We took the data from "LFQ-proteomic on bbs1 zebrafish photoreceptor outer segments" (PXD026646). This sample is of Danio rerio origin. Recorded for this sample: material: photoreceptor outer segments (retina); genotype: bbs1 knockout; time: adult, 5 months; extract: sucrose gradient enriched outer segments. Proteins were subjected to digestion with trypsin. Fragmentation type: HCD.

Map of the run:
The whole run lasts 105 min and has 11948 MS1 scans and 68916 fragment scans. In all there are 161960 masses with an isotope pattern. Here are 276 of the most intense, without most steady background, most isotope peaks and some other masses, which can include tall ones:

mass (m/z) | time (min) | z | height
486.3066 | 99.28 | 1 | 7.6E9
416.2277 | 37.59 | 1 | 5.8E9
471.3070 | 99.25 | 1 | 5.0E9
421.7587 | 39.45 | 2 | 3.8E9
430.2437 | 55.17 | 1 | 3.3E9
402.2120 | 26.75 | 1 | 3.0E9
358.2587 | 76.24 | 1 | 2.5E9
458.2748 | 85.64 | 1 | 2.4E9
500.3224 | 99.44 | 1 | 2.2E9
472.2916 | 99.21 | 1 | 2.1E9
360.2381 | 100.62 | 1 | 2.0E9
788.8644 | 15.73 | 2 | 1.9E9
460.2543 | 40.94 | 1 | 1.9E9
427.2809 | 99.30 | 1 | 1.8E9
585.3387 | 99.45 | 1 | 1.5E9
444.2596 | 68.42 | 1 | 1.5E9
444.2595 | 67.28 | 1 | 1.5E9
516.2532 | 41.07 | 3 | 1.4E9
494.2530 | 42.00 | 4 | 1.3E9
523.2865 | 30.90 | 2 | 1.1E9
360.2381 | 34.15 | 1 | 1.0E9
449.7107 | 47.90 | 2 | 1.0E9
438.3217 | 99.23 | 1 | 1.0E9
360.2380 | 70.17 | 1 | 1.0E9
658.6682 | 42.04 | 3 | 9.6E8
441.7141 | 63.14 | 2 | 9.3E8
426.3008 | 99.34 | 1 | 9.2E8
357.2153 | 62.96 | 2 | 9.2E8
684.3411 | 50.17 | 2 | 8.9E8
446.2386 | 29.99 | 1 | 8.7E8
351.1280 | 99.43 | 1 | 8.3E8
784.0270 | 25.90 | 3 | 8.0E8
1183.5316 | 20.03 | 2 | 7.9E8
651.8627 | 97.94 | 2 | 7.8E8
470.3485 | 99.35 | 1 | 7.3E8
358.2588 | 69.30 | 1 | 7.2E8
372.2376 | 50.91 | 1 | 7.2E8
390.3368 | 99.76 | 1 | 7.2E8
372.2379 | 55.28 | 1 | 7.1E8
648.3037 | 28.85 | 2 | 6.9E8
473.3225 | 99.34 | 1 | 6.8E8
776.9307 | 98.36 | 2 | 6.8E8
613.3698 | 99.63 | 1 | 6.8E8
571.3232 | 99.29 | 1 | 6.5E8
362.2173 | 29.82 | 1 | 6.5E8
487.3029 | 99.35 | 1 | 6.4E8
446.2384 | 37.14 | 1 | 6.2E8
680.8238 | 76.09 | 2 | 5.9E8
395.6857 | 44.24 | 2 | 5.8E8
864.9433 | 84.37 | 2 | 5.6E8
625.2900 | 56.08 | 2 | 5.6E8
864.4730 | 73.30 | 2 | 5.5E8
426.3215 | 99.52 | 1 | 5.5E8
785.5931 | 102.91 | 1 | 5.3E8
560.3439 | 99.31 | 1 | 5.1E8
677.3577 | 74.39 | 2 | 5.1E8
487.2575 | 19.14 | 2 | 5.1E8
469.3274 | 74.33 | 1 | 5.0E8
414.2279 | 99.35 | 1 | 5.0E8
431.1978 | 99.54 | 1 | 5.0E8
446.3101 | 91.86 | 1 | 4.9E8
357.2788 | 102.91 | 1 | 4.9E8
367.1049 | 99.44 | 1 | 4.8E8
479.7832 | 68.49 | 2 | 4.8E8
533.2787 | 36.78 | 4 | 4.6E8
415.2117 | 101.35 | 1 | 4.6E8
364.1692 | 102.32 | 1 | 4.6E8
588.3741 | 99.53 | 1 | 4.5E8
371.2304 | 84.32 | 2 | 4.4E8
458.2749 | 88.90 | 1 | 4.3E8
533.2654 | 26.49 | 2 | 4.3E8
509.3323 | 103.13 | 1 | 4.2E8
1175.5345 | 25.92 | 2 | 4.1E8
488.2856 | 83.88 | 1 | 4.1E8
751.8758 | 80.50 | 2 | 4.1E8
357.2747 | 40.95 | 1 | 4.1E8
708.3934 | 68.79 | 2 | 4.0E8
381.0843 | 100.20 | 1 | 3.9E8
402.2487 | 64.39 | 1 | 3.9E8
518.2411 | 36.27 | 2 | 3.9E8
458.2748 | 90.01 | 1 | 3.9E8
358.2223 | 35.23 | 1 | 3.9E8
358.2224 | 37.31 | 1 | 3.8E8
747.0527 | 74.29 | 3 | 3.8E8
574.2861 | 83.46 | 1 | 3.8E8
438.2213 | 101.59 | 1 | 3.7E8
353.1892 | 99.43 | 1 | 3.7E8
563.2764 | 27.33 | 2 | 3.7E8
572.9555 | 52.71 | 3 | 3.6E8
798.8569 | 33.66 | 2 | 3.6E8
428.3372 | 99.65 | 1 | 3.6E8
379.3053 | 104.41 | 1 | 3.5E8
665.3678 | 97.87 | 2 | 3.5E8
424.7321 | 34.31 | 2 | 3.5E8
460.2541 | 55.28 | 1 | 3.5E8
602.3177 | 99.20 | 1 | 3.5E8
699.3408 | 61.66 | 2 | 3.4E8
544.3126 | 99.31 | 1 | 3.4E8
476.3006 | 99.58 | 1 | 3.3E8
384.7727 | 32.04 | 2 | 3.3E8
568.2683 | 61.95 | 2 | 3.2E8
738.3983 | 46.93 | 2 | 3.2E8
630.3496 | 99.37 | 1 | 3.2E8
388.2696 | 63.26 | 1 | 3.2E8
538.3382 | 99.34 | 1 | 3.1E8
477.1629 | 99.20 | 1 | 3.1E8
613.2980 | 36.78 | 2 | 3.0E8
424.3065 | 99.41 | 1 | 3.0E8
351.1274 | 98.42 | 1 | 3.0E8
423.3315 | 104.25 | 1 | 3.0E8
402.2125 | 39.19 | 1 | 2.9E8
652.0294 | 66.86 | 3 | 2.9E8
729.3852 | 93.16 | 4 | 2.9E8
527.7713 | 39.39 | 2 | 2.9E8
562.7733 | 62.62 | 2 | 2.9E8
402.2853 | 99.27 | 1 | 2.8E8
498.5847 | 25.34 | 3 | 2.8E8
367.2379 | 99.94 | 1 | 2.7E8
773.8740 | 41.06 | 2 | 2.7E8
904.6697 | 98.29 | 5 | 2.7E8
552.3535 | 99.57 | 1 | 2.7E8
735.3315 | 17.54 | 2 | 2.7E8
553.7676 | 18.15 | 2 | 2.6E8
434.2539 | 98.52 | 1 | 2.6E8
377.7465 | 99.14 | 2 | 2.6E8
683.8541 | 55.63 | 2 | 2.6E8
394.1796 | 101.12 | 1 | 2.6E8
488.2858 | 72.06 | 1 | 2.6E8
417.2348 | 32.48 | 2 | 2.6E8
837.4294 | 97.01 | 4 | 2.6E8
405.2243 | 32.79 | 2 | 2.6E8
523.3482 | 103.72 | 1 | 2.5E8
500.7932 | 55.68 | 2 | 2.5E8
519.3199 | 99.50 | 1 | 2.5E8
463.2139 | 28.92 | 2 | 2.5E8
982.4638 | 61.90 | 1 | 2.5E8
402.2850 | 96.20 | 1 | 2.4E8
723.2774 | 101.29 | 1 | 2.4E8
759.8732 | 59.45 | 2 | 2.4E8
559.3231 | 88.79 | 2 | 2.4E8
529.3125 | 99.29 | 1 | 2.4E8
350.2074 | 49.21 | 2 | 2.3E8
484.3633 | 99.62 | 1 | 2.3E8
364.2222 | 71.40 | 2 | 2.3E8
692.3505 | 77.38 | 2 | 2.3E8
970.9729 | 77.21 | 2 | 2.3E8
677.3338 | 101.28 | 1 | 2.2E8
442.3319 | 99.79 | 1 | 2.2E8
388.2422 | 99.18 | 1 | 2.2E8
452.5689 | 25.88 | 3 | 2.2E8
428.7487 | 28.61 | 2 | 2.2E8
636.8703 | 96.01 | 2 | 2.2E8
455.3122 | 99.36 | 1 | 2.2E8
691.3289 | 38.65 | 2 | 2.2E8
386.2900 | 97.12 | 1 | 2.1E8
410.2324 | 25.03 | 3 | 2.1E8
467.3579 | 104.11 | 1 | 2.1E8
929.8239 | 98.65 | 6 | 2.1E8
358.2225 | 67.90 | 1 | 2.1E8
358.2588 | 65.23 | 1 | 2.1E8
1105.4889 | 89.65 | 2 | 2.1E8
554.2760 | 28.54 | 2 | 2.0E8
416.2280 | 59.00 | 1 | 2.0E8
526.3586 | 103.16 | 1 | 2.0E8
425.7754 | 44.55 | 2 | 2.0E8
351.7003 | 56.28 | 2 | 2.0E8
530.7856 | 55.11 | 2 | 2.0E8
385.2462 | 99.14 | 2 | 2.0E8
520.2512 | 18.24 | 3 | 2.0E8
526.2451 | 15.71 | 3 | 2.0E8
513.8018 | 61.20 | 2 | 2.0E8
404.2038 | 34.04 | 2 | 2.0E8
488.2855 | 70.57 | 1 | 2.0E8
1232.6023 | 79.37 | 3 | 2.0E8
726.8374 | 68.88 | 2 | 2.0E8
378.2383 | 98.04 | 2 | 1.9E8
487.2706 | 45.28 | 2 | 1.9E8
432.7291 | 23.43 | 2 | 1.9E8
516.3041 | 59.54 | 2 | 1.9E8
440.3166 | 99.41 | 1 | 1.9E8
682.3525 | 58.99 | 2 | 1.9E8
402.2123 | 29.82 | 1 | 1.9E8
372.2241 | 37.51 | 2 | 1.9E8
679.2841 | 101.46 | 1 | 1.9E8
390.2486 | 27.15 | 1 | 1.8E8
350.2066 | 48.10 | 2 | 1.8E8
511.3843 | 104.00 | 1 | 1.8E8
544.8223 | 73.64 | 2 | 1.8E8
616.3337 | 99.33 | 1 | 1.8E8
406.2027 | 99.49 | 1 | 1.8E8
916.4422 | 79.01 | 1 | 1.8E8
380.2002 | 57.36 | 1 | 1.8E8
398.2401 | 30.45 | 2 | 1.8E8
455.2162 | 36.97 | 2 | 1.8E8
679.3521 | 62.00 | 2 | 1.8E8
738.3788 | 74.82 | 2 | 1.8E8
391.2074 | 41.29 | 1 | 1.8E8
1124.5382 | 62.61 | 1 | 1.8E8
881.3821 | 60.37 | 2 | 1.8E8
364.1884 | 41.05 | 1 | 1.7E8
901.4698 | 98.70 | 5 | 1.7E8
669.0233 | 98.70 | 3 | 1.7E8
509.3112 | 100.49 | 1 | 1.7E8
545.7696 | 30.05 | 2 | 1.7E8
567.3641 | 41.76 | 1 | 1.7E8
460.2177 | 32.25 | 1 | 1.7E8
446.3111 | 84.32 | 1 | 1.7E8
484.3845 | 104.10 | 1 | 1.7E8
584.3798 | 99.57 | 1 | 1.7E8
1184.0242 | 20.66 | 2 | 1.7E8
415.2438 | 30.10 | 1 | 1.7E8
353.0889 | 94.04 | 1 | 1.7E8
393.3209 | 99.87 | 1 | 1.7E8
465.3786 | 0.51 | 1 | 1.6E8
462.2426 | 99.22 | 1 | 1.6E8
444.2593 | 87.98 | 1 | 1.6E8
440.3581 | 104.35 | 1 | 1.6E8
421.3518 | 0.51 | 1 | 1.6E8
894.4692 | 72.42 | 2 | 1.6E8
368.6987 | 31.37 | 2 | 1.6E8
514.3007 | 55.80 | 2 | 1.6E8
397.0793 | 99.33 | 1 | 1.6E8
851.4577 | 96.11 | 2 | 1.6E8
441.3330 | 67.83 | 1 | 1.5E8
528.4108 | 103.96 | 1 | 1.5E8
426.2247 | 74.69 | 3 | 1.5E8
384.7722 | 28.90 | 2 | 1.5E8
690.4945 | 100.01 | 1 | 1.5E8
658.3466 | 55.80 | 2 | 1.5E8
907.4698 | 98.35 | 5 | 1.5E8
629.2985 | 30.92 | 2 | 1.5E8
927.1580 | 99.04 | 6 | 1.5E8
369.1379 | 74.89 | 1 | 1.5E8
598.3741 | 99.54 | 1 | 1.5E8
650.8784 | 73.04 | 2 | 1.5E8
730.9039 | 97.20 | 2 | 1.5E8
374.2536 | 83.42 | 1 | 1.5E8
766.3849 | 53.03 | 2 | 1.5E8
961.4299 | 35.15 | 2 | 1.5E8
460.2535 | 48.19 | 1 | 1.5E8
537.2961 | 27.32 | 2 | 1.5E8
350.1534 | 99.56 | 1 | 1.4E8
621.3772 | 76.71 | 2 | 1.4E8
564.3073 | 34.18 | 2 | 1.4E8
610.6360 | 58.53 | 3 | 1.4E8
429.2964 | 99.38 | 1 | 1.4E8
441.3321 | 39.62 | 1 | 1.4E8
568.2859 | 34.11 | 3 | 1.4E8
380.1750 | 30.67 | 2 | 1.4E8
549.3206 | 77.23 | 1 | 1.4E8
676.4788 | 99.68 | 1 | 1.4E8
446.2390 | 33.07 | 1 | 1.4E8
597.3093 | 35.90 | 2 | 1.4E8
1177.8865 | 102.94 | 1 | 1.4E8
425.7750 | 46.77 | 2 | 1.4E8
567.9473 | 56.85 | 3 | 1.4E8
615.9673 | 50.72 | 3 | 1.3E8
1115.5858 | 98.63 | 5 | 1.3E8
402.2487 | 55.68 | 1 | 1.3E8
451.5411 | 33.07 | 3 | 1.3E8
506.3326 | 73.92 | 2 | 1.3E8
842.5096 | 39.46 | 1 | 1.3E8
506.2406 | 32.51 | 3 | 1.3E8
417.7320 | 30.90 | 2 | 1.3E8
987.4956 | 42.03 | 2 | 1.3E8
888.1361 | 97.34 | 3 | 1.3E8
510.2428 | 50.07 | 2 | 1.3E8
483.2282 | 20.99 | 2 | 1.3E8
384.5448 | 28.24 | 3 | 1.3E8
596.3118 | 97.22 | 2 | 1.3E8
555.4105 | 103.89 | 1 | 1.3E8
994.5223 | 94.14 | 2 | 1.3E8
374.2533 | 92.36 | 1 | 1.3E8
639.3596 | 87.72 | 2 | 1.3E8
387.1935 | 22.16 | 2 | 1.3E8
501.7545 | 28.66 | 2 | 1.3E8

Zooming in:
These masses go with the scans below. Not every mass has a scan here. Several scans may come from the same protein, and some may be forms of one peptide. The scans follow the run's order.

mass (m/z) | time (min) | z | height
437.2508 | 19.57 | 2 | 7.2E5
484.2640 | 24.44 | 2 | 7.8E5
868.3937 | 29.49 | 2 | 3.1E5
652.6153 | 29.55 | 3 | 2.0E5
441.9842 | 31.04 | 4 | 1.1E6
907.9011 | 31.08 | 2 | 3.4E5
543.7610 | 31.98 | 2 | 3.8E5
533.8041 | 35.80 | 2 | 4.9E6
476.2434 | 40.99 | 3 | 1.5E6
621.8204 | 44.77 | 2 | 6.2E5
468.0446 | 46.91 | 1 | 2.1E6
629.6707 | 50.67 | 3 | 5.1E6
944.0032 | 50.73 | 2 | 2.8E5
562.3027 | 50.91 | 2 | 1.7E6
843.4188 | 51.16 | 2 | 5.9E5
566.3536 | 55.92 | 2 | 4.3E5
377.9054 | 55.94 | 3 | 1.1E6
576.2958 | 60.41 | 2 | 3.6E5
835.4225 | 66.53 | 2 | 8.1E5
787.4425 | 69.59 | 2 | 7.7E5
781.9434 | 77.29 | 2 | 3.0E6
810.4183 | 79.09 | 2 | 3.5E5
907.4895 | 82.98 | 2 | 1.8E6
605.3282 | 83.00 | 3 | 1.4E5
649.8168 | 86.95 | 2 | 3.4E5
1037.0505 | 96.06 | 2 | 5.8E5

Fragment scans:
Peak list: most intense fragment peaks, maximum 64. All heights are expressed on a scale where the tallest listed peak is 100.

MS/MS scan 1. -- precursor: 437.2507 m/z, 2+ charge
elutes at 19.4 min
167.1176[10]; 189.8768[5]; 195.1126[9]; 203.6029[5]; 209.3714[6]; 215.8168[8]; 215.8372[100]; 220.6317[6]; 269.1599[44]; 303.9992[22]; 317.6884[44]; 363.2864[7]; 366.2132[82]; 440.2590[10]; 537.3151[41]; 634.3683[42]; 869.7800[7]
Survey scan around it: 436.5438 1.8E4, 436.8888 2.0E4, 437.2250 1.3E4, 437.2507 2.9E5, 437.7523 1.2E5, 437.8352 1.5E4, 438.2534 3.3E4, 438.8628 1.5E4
Fragment annotation: 440.2590 [y4]; 220.6317 [y4++]; 537.3151 [y5]; 269.1599 [y5++]; 634.3683 [y6]; 317.6884 [y6++]; 366.2132 [y7++]; 167.1176 [int. PP-CO]; 195.1126 [int. PP]
Matches:
1) AAPPPPPAR - 0.99
From: RNA-binding motif protein 4.3 (rbm4.3, Q6NXC1)

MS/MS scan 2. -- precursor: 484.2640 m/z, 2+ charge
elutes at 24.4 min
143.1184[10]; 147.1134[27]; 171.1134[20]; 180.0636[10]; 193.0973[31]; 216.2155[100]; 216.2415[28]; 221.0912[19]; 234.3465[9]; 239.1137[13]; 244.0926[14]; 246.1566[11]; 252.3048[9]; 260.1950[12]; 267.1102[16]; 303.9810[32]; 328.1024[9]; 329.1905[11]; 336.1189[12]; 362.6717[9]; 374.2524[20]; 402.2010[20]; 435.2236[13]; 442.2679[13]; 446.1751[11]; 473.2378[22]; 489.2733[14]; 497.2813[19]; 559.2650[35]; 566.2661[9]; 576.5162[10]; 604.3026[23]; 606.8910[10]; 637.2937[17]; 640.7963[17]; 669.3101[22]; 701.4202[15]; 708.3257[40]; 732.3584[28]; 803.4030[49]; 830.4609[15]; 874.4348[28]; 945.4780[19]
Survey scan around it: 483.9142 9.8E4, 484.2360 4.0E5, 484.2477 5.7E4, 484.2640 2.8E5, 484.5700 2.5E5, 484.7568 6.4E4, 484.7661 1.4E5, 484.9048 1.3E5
Fragment annotation: 147.1134 [y1]; 260.1950 [y2]; 701.4202 [y7]; 830.4609 [y8]; 267.1102 [b2]; 566.2661 [b5]; 637.2937 [b6]; 708.3257 [b7]; 803.4030 [b8-H2O]; 402.2010 [b8-H2O++]; 239.1137 [a2]
Matches:
1) HEEAVAALK - 0.99
From: Disks large homolog 3 isoform X4 (dlg3, A0A8M9QGS1)

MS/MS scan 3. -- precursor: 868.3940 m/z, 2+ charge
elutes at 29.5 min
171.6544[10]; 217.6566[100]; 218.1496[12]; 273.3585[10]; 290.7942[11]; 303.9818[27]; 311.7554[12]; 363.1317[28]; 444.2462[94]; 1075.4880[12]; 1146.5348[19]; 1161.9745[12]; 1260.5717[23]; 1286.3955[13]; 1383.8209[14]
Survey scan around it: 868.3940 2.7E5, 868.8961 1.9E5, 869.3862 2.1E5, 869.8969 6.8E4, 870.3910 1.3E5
Fragment annotation: 218.1496 [y2]; 444.2462 [y4]; 1075.4880 [y10]; 1146.5348 [y11]; 1260.5717 [y12]; 363.1317 [b3]
Matches:
1) M[Oxidation]SQLNAQDDSSVPEAK - 0.90
From: Amino acid transporter (slc1a5, D7RVS2)

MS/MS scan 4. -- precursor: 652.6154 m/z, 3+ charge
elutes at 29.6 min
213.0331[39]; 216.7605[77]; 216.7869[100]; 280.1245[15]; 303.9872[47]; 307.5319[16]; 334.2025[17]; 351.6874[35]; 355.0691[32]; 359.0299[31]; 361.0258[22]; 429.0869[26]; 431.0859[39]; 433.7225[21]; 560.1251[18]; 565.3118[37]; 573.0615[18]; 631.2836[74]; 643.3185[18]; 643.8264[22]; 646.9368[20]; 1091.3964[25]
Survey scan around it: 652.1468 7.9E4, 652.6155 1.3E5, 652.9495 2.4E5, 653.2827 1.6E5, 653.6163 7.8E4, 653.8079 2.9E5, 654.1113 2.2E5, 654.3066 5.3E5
Fragment annotation: 565.3118 [y5]; 351.6874 [y6++]; 1091.3964 [b9]; 631.2836 [precursor-CH4SO+++]; 646.9368 [precursor-NH3+++]
Matches:
1) RENEM[Oxidation]DGQDYHFVGSR - 0.60
From: Disks large homolog 3 isoform X4 (dlg3, A0A8M9QGS1), if the peptide is right

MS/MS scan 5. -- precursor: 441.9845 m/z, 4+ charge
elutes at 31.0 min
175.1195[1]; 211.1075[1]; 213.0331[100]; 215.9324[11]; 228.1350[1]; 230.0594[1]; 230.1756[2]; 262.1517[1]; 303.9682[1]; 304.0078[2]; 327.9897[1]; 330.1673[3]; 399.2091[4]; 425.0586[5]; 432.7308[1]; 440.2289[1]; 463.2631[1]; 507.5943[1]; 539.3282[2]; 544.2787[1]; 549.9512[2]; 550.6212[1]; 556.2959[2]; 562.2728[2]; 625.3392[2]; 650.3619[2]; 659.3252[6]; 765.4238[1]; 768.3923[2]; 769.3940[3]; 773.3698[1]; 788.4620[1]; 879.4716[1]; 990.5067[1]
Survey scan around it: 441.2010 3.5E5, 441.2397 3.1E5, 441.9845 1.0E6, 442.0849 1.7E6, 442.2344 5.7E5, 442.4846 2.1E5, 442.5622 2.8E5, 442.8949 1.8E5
Fragment annotation: 175.1195 [y1]; 262.1517 [y2]; 399.2091 [y3]; 562.2728 [y4]; 659.3252 [y5]; 330.1673 [y5++]; 773.3698 [y6]; 769.3940 [y13++]; 228.1350 [b2]; 211.1075 [b2-NH3]
Matches:
1) VQTARPLPENPYHSR - 0.90
From: NADH dehydrogenase [ubiquinone] 1 alpha subcomplex subunit 8 (ndufa8, Q6PC22)

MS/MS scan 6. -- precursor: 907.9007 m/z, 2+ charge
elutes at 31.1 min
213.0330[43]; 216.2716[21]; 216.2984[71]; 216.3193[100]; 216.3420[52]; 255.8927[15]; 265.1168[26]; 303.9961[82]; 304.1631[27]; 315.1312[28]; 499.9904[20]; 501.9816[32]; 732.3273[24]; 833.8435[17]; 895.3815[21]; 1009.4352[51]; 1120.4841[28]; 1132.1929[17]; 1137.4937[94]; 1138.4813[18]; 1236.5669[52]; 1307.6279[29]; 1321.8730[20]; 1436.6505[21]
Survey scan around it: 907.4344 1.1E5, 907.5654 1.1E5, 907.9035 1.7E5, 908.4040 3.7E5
Fragment annotation: 304.1631 [y2]; 732.3273 [y6]; 895.3815 [y7]; 1009.4352 [y8]; 1137.4937 [y9]; 1236.5669 [y10]; 1436.6505 [y12]; 265.1168 [b2]; 1120.4841 [y9-NH3]; 315.1312 [int. NEA]
Matches:
1) TYNEAVQNYNAQDER - 0.99
From: Tetraspanin (tspan7, B0VEQ2)

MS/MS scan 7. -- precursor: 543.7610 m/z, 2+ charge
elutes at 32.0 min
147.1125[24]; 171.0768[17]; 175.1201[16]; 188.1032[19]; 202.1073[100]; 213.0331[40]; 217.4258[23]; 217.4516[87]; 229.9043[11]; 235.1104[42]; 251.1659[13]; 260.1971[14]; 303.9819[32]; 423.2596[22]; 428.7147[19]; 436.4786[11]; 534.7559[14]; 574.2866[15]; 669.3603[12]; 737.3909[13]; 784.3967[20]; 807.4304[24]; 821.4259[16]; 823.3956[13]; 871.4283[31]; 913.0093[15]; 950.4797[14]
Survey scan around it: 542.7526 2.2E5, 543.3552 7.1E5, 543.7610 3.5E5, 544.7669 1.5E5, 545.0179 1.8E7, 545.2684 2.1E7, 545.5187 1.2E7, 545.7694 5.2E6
Fragment annotation: 147.1125 [y1]; 260.1971 [y2]; 423.2596 [y3]; 669.3603 [y5]; 784.3967 [y6]; 871.4283 [y7]; 188.1032 [a2]; 534.7559 [precursor-H2O++]
Matches:
1) NTSDM[Oxidation]VYLK - 0.99
From: Disks large homolog 3 isoform X4 (dlg3, A0A8M9QGS1)

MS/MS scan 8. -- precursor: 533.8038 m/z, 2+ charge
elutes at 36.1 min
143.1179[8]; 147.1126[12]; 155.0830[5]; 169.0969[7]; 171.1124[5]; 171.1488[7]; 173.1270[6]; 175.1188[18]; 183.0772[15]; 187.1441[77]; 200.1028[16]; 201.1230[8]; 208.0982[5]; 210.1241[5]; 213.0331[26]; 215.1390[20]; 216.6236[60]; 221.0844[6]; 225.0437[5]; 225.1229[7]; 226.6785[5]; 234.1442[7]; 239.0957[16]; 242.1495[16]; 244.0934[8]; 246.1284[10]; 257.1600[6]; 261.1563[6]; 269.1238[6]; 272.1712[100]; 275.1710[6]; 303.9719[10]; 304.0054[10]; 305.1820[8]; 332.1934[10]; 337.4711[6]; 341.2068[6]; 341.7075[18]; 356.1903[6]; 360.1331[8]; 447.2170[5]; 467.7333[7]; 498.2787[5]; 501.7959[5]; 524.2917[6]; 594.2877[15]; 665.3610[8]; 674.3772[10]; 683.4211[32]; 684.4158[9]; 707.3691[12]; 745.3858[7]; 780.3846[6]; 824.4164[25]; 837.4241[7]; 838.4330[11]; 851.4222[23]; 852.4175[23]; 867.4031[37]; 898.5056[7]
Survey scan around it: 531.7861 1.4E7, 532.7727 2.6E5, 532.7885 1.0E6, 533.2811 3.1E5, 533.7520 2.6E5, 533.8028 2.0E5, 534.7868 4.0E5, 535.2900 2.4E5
Fragment annotation: nothing assigned
Matches: none found

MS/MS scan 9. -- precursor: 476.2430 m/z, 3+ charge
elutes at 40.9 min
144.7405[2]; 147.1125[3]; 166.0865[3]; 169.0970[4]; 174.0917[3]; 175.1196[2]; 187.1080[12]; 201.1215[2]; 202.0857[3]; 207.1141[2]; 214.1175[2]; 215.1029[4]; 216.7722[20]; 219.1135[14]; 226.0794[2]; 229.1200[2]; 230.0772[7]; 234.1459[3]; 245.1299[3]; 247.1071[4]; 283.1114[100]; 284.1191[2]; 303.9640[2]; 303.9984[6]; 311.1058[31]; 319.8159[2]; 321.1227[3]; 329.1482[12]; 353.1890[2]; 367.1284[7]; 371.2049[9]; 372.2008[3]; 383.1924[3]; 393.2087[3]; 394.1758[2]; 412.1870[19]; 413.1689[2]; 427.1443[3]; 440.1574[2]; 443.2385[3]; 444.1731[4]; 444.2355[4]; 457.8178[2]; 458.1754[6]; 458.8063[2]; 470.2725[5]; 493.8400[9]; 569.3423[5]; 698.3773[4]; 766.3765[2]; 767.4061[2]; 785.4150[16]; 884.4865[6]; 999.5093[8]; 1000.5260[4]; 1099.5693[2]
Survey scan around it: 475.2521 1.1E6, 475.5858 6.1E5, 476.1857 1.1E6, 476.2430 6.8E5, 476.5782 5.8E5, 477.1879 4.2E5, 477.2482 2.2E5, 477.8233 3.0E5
Fragment annotation: 147.1125 [y1]; 234.1459 [y2]; 371.2049 [y3]; 470.2725 [y4]; 569.3423 [y5]; 698.3773 [y6]; 785.4150 [y7]; 393.2087 [y7++]; 884.4865 [y8]; 999.5093 [y9]; 214.1175 [b2]; 329.1482 [b3]; 353.1890 [y3-H2O]; 767.4061 [y7-H2O]; 444.1731 [int. NDVD]
Matches:
1) VNDVDVSEVVHSK - 0.99
From: Disks large homolog 3 isoform X4 (dlg3, A0A8M9QGS1)

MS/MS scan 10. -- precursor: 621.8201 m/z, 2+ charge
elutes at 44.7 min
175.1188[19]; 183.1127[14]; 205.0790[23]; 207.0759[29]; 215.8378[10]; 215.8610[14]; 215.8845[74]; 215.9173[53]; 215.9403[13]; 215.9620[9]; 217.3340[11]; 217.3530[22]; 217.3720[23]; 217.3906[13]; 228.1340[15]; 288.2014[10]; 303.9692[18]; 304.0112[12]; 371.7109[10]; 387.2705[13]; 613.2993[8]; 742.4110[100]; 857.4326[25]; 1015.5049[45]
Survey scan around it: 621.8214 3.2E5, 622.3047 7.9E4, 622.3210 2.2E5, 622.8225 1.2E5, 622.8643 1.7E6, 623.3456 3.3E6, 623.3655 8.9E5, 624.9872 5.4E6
Fragment annotation: 175.1188 [y1]; 288.2014 [y2]; 387.2705 [y3]; 742.4110 [y6]; 371.7109 [y6++]; 857.4326 [y7]; 1015.5049 [y9]; 228.1340 [b2]; 613.2993 [precursor-NH3++]
Matches:
1) LNGTDPEEVIR - 0.99
From: a variant or close relative of Myosin, light chain 12, genome duplicate 2 isoform X1 (myl12.2, A0AC58GGZ0)

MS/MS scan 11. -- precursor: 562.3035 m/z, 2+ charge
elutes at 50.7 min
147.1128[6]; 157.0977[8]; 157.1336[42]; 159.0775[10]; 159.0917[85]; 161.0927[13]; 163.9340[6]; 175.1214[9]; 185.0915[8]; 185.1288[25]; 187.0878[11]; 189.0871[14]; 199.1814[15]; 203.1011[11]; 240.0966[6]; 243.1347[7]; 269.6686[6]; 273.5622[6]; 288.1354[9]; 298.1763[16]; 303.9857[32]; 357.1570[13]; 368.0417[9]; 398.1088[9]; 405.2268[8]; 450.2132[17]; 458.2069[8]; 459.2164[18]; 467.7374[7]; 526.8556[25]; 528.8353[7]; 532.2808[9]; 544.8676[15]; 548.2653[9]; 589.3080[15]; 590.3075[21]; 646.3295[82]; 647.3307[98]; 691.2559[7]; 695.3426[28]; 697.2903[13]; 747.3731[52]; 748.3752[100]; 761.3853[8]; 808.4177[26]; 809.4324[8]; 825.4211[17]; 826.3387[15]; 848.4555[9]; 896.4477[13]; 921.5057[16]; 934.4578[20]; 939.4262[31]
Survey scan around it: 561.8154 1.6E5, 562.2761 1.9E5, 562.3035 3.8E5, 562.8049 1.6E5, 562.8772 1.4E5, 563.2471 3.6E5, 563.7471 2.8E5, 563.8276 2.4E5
Fragment annotation: 147.1128 [y1]; 548.2653 [y5]; 695.3426 [y6]; 808.4177 [y7]; 921.5057 [y8]; 203.1011 [b2]; 848.4555 [b8]; 185.0915 [b2-H2O]; 298.1763 [b3-H2O]
Matches:
1) TTILFTGNEK - 0.90
From: Opioid-binding protein/cell adhesion molecule precursor (opcml, Q642G9)

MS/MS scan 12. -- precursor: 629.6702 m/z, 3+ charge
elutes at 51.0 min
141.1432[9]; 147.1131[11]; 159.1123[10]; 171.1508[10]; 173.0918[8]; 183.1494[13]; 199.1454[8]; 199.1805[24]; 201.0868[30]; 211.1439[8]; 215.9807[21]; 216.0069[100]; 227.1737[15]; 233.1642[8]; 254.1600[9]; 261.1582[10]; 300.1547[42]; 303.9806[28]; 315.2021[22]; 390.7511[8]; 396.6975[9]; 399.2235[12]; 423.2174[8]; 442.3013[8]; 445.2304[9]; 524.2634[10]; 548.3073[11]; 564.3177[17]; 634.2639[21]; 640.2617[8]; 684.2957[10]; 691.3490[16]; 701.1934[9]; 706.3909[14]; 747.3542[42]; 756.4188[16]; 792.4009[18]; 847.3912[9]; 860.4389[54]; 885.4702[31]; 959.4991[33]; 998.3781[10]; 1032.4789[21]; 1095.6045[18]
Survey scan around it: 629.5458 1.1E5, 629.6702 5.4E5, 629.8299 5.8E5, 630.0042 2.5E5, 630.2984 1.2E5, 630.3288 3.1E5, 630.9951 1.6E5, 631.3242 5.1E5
Fragment annotation: 147.1131 [y1]; 315.2021 [y3]; 756.4188 [y7]; 885.4702 [y8]; 1095.6045 [y10]; 548.3073 [y10++]; 254.1600 [b2]; 691.3490 [b6]; 792.4009 [b7]; 396.6975 [b7++]; 445.2304 [b8++]
Matches:
1) PRPEPNTPIEAELQPAK - 0.99
From: NADH dehydrogenase [ubiquinone] 1 alpha subcomplex subunit 8 (ndufa8, Q6PC22)

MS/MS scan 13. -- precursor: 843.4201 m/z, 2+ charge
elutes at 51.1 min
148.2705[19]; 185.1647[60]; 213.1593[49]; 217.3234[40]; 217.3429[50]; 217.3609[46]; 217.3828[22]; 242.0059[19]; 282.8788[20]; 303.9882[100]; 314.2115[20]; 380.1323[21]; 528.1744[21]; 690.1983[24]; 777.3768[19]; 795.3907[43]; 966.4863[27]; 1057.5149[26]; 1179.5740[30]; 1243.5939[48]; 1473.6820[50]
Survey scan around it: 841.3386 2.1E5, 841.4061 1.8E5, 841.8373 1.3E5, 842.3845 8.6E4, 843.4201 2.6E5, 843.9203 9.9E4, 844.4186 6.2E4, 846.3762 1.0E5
Fragment annotation: 795.3907 [y7]; 1057.5149 [y9]; 1243.5939 [y11]; 1473.6820 [y13]; 213.1593 [b2]; 314.2115 [b3]; 777.3768 [y7-H2O]; 185.1647 [a2]
Matches:
1) IVTEGEYVEM[Oxidation]TGITK - 0.90
From: Opioid-binding protein/cell adhesion molecule precursor (opcml, Q642G9)

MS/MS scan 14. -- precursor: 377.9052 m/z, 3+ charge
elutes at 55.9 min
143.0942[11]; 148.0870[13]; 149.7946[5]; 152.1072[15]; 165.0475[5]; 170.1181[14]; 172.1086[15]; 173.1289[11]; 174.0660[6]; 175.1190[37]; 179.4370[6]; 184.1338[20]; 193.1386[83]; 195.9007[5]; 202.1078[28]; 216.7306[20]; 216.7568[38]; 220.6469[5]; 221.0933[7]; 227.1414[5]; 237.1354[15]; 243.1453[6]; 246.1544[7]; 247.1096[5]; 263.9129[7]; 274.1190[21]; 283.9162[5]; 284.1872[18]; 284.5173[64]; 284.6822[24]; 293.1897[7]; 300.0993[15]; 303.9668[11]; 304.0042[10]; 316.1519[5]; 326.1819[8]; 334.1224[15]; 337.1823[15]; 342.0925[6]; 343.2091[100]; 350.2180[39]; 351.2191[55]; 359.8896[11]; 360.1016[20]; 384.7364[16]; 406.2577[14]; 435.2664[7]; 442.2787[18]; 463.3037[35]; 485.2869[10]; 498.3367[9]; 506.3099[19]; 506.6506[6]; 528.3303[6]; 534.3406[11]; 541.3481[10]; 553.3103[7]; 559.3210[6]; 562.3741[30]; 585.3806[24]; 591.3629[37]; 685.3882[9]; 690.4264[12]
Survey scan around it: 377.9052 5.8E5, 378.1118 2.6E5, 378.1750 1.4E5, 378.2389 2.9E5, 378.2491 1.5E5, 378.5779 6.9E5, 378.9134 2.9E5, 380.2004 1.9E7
Fragment annotation: 175.1190 [y1]; 246.1544 [y2]; 343.2091 [y3]; 172.1086 [y3++]; 442.2787 [y4]; 237.1354 [b2]; 350.2180 [b3]; 463.3037 [b4]; 562.3741 [b5]; 690.4264 [b6]; 326.1819 [y3-NH3]; 553.3103 [y5-NH3]; 435.2664 [b8-NH3++]
Matches:
1) VHLIVQVPAR - 0.99
From: Opioid-binding protein/cell adhesion molecule precursor (opcml, Q642G9)

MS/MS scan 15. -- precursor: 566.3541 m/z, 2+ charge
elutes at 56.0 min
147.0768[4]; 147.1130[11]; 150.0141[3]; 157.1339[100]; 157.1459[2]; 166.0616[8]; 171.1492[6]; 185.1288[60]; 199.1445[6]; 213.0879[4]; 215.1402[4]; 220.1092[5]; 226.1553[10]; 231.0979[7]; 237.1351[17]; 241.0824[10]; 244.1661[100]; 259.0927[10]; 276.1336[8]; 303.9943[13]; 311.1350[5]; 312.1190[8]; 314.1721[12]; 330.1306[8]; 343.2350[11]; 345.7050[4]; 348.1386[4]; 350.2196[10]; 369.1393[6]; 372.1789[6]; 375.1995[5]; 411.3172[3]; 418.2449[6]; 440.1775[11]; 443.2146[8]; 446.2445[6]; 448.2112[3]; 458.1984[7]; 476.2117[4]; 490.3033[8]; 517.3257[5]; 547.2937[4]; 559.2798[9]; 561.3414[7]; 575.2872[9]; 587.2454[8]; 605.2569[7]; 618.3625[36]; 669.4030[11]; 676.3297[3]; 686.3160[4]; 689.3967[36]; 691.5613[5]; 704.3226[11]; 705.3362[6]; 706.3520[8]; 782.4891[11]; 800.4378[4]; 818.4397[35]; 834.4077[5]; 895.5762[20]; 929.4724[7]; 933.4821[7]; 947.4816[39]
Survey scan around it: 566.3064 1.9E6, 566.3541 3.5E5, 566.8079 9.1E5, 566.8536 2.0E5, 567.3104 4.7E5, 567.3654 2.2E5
Fragment annotation: 669.4030 [y6]; 782.4891 [y7]; 895.5762 [y8]; 237.1351 [b2]; 350.2196 [b3]
Matches:
1) VHLIVQVPAR - 0.90
From: Opioid-binding protein/cell adhesion molecule precursor (opcml, Q642G9)

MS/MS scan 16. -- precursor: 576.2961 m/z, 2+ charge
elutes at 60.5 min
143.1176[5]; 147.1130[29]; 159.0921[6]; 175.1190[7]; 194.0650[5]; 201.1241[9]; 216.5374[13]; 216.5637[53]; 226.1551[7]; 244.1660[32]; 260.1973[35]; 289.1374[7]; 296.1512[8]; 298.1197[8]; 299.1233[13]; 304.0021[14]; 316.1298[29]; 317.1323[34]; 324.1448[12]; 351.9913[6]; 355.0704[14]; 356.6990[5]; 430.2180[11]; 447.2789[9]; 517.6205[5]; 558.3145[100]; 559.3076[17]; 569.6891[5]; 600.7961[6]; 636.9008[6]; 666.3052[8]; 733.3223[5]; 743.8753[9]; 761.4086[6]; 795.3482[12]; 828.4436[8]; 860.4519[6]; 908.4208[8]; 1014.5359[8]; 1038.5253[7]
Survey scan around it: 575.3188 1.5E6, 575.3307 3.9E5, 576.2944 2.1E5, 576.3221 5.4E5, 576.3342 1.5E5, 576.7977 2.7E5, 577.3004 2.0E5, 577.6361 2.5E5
Fragment annotation: 147.1130 [y1]; 244.1660 [y2]; 828.4436 [y7]; 1014.5359 [y8]; 324.1448 [b2]; 666.3052 [b5]; 795.3482 [b6]; 908.4208 [b7]; 226.1551 [y2-H2O]; 296.1512 [a2]; 159.0921 [imm(W)]
Matches:
1) HWNLDELPK - 0.99
From: RNA helicase (ddx5, F1Q5L6)

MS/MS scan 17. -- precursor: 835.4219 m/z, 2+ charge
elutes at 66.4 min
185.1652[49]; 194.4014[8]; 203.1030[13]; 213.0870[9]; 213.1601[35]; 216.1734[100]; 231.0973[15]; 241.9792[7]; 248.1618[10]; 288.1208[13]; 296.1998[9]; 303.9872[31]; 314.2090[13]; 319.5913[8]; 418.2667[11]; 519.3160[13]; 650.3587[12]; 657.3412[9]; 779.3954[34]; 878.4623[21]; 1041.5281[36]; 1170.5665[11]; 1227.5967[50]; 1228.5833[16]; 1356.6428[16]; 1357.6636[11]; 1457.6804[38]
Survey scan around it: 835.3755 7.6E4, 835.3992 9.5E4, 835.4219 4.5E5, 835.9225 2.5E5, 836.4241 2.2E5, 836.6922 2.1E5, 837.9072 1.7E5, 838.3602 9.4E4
Compared with scan 13, the neutral mass is about 16.00 Da lighter. The peaks in common include that scan's b2 and b3. Moved by the same mass: that scan's y7 to 779.3954, y9 to 1041.5281, y11 to 1227.5967, y13 to 1457.6804.
Fragment annotation: 248.1618 [y2]; 418.2667 [y4]; 519.3160 [y5]; 650.3587 [y6]; 779.3954 [y7]; 878.4623 [y8]; 1041.5281 [y9]; 1170.5665 [y10]; 1227.5967 [y11]; 1356.6428 [y12]; 1457.6804 [y13]; 213.1601 [b2]; 314.2090 [b3]; 296.1998 [b3-H2O]; 185.1652 [a2]; 203.1030 [int. TE-CO]; 213.0870 [int. TE-H2O]; 231.0973 [int. TE]; 288.1208 [int. TEG]
Matches:
1) IVTEGEYVEMTGITK - 0.99
From: Opioid-binding protein/cell adhesion molecule precursor (opcml, Q642G9)

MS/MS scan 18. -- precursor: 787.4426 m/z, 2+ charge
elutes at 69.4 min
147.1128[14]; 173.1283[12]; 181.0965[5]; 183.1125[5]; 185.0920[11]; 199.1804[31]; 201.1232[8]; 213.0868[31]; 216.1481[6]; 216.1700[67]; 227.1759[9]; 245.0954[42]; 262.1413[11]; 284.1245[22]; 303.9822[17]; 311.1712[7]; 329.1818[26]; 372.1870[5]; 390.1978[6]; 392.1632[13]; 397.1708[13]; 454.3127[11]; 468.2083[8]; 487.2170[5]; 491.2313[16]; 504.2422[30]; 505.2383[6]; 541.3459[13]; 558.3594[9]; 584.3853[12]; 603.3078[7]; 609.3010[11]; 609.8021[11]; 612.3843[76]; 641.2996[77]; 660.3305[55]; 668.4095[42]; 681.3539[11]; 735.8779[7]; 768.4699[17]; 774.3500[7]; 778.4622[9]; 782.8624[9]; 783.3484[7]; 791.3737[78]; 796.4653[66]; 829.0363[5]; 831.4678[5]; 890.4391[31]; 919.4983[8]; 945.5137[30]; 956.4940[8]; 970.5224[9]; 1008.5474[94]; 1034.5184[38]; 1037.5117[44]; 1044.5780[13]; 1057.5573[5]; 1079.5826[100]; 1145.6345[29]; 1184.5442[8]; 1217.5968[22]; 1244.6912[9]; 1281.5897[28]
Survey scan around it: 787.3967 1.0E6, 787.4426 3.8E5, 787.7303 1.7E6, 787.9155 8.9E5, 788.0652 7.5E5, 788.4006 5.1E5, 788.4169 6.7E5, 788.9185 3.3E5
Fragment annotation: 668.4095 [y6]; 831.4678 [y7]; 945.5137 [y8]; 1044.5780 [y9]; 1145.6345 [y10]; 1244.6912 [y11]; 201.1232 [b2]; 329.1818 [b3]; 183.1125 [b2-H2O]; 311.1712 [b3-H2O]; 173.1283 [a2]
Matches:
1) TVQVTVNYPPVISR selected as M+1 - 0.90
From: Opioid-binding protein/cell adhesion molecule precursor (opcml, Q642G9)

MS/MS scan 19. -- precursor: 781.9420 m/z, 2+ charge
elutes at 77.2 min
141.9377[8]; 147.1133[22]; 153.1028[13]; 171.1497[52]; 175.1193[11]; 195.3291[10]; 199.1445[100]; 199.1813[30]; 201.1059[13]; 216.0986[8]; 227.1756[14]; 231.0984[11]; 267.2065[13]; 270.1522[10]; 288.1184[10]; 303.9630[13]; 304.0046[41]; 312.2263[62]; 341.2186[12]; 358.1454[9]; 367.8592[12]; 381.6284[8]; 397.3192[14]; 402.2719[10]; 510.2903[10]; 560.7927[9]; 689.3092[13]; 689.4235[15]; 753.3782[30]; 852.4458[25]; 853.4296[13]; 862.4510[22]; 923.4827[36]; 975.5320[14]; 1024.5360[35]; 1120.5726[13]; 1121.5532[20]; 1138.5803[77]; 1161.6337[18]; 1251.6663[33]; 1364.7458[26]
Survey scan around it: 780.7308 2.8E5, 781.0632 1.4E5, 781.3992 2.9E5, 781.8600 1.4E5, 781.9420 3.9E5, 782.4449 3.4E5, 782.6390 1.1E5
Fragment annotation: 147.1133 [y1]; 510.2903 [y4]; 753.3782 [y6]; 852.4458 [y7]; 923.4827 [y8]; 1024.5360 [y9]; 1138.5803 [y10]; 1251.6663 [y11]; 1364.7458 [y12]; 199.1445 [b2]; 312.2263 [b3]; 1120.5726 [y10-H2O]; 1121.5532 [y10-NH3]; 560.7927 [y10-H2O++]; 171.1497 [a2]; 199.1813 [int. LL-CO]; 216.0986 [int. NT]; 227.1756 [int. LL]; 341.2186 [int. LLN]
Matches:
1) VVLLNTAVNEYSIK - 0.99
From: Opioid-binding protein/cell adhesion molecule precursor (opcml, Q642G9)

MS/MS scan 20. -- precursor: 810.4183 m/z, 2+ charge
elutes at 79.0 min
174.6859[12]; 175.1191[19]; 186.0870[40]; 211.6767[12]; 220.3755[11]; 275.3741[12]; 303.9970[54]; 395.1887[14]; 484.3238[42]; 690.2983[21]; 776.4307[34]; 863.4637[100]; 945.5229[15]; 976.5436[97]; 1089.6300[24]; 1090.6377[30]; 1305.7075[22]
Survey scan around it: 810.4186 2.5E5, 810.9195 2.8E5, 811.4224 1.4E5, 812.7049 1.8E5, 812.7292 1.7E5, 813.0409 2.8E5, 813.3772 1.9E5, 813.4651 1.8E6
Fragment annotation: 175.1191 [y1]; 484.3238 [y4]; 776.4307 [y6]; 863.4637 [y7]; 976.5436 [y8]; 1089.6300 [y9]; 1305.7075 [y11]; 186.0870 [b2]; 1090.6377 [y9 M+1]
Matches:
1) GQEDTILSYEPVIR - 0.99
From: Disks large homolog 3 isoform X4 (dlg3, A0A8M9QGS1)

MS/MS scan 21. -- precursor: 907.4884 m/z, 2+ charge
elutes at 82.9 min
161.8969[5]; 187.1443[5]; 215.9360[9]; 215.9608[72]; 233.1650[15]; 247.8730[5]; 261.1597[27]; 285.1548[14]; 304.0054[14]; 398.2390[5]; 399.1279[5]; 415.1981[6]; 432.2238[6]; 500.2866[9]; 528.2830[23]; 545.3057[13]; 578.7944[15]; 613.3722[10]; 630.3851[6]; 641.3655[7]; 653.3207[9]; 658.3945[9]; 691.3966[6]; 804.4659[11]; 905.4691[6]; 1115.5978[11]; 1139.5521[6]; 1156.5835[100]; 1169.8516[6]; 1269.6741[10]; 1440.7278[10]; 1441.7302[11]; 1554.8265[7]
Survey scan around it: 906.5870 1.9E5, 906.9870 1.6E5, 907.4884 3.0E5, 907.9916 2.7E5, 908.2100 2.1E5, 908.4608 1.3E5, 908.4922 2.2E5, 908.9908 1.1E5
Fragment annotation: 1156.5835 [y10]; 578.7944 [y10++]; 1269.6741 [y11]; 1440.7278 [y13]; 261.1597 [b2]; 545.3057 [b5]; 658.3945 [b6]; 1139.5521 [y10-NH3]; 528.2830 [b5-NH3]; 641.3655 [b6-NH3]; 233.1650 [a2]; 285.1548 [int. IGN]; 398.2390 [int. IGNL]; 432.2238 [int. FIGN]; 653.3207 [int. PQQAEV]; 1441.7302 [y13 M+1]
Matches:
1) IFIGNLPQQAEVDELK - 0.90
From: RNA-binding motif protein 4.3 (rbm4.3, Q6NXC1)

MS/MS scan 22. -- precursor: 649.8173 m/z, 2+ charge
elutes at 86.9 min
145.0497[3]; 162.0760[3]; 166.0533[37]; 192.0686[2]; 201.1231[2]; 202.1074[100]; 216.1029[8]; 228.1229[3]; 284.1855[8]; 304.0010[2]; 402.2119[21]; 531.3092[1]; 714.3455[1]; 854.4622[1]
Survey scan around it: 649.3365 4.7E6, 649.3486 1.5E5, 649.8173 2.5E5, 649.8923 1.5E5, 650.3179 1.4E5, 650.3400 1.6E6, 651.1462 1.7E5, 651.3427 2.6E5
Fragment annotation: 714.3455 [y5]; 201.1231 [a2]
Matches:
1) DLENLFQEYK - 0.60
From: Large ribosomal subunit protein uL10m (mrpl10, Q5BJB7), if the peptide is right

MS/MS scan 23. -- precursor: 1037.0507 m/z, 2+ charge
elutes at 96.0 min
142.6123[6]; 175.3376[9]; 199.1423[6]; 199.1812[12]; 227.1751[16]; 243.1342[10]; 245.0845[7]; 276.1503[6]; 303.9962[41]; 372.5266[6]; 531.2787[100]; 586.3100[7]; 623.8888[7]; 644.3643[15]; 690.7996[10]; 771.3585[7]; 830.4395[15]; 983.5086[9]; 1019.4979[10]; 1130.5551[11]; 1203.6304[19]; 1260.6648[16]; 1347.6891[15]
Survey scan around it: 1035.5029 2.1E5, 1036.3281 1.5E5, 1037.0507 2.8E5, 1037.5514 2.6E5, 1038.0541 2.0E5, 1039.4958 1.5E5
Fragment annotation: 276.1503 [y2]; 531.2787 [y5]; 644.3643 [y6]; 830.4395 [y7]; 1203.6304 [y10]; 1260.6648 [y11]; 1347.6891 [y12]; 227.1751 [b2]; 1130.5551 [b10]; 199.1812 [a2]; 243.1342 [int. IE]
Matches:
1) LIIEEQSGPYIWIPSAEK - 0.99
From: Disks large homolog 3 isoform X4 (dlg3, A0A8M9QGS1)

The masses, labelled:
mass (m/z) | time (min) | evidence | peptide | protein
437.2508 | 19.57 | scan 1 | AAPPPPPAR | rbm4.3
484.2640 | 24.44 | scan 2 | HEEAVAALK | dlg3
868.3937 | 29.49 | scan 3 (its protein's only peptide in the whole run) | M[Oxidation]SQLNAQDDSSVPEAK | slc1a5 (rests on one peptide)
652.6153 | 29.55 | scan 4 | RENEM[Oxidation]DGQDYHFVGSR (uncertain) | dlg3, if the peptide is right
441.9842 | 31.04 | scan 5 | VQTARPLPENPYHSR | ndufa8
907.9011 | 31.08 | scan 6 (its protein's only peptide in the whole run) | TYNEAVQNYNAQDER | tspan7 (rests on one peptide)
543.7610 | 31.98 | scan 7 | NTSDM[Oxidation]VYLK | dlg3
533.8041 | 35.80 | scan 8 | no label | -
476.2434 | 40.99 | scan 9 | VNDVDVSEVVHSK | dlg3
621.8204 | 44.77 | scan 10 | LNGTDPEEVIR | a variant or close relative of myl12.2
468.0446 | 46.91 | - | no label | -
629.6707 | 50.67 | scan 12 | PRPEPNTPIEAELQPAK | ndufa8
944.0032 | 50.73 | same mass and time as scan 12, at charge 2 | PRPEPNTPIEAELQPAK | ndufa8
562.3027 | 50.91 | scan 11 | TTILFTGNEK | opcml
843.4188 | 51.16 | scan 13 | IVTEGEYVEM[Oxidation]TGITK | opcml
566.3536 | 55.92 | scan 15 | VHLIVQVPAR | opcml
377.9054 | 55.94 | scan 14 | VHLIVQVPAR | opcml
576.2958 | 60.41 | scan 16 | HWNLDELPK | ddx5
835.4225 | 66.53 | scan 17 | IVTEGEYVEMTGITK | opcml
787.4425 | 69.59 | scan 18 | TVQVTVNYPPVISR selected as M+1 | opcml
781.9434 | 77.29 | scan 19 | VVLLNTAVNEYSIK | opcml
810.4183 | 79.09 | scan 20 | GQEDTILSYEPVIR | dlg3
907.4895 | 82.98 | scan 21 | IFIGNLPQQAEVDELK | rbm4.3
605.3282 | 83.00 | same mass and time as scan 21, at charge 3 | IFIGNLPQQAEVDELK | rbm4.3
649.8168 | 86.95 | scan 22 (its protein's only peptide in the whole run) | DLENLFQEYK (uncertain) | mrpl10, if the peptide is right (rests on one peptide)
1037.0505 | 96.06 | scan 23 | LIIEEQSGPYIWIPSAEK | dlg3

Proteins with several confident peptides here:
- Scans 1 and 21: 2 peptides of RNA-binding motif protein 4.3 (rbm4.3, Q6NXC1). These scans cover residues 4-19 and 331-339 of its 341 residues.
- Scans 2, 7, 9, 20 and 23: 5 peptides of Disks large homolog 3 isoform X4 (dlg3, A0A8M9QGS1). These scans cover residues 205-217, 310-327, 723-736 and 914-931 of its 932 residues. Scan 4 may belong here too.
- Scans 5 and 12: 2 peptides of NADH dehydrogenase [ubiquinone] 1 alpha subcomplex subunit 8 (ndufa8, Q6PC22). These scans cover residues 131-162 of its 172 residues.
- Scans 11, 13, 14, 15, 17, 18 and 19: 5 peptides of Opioid-binding protein/cell adhesion molecule precursor (opcml, Q642G9). These scans cover residues 69-78, 85-98, 125-134, 176-190 and 211-224 of its 342 residues.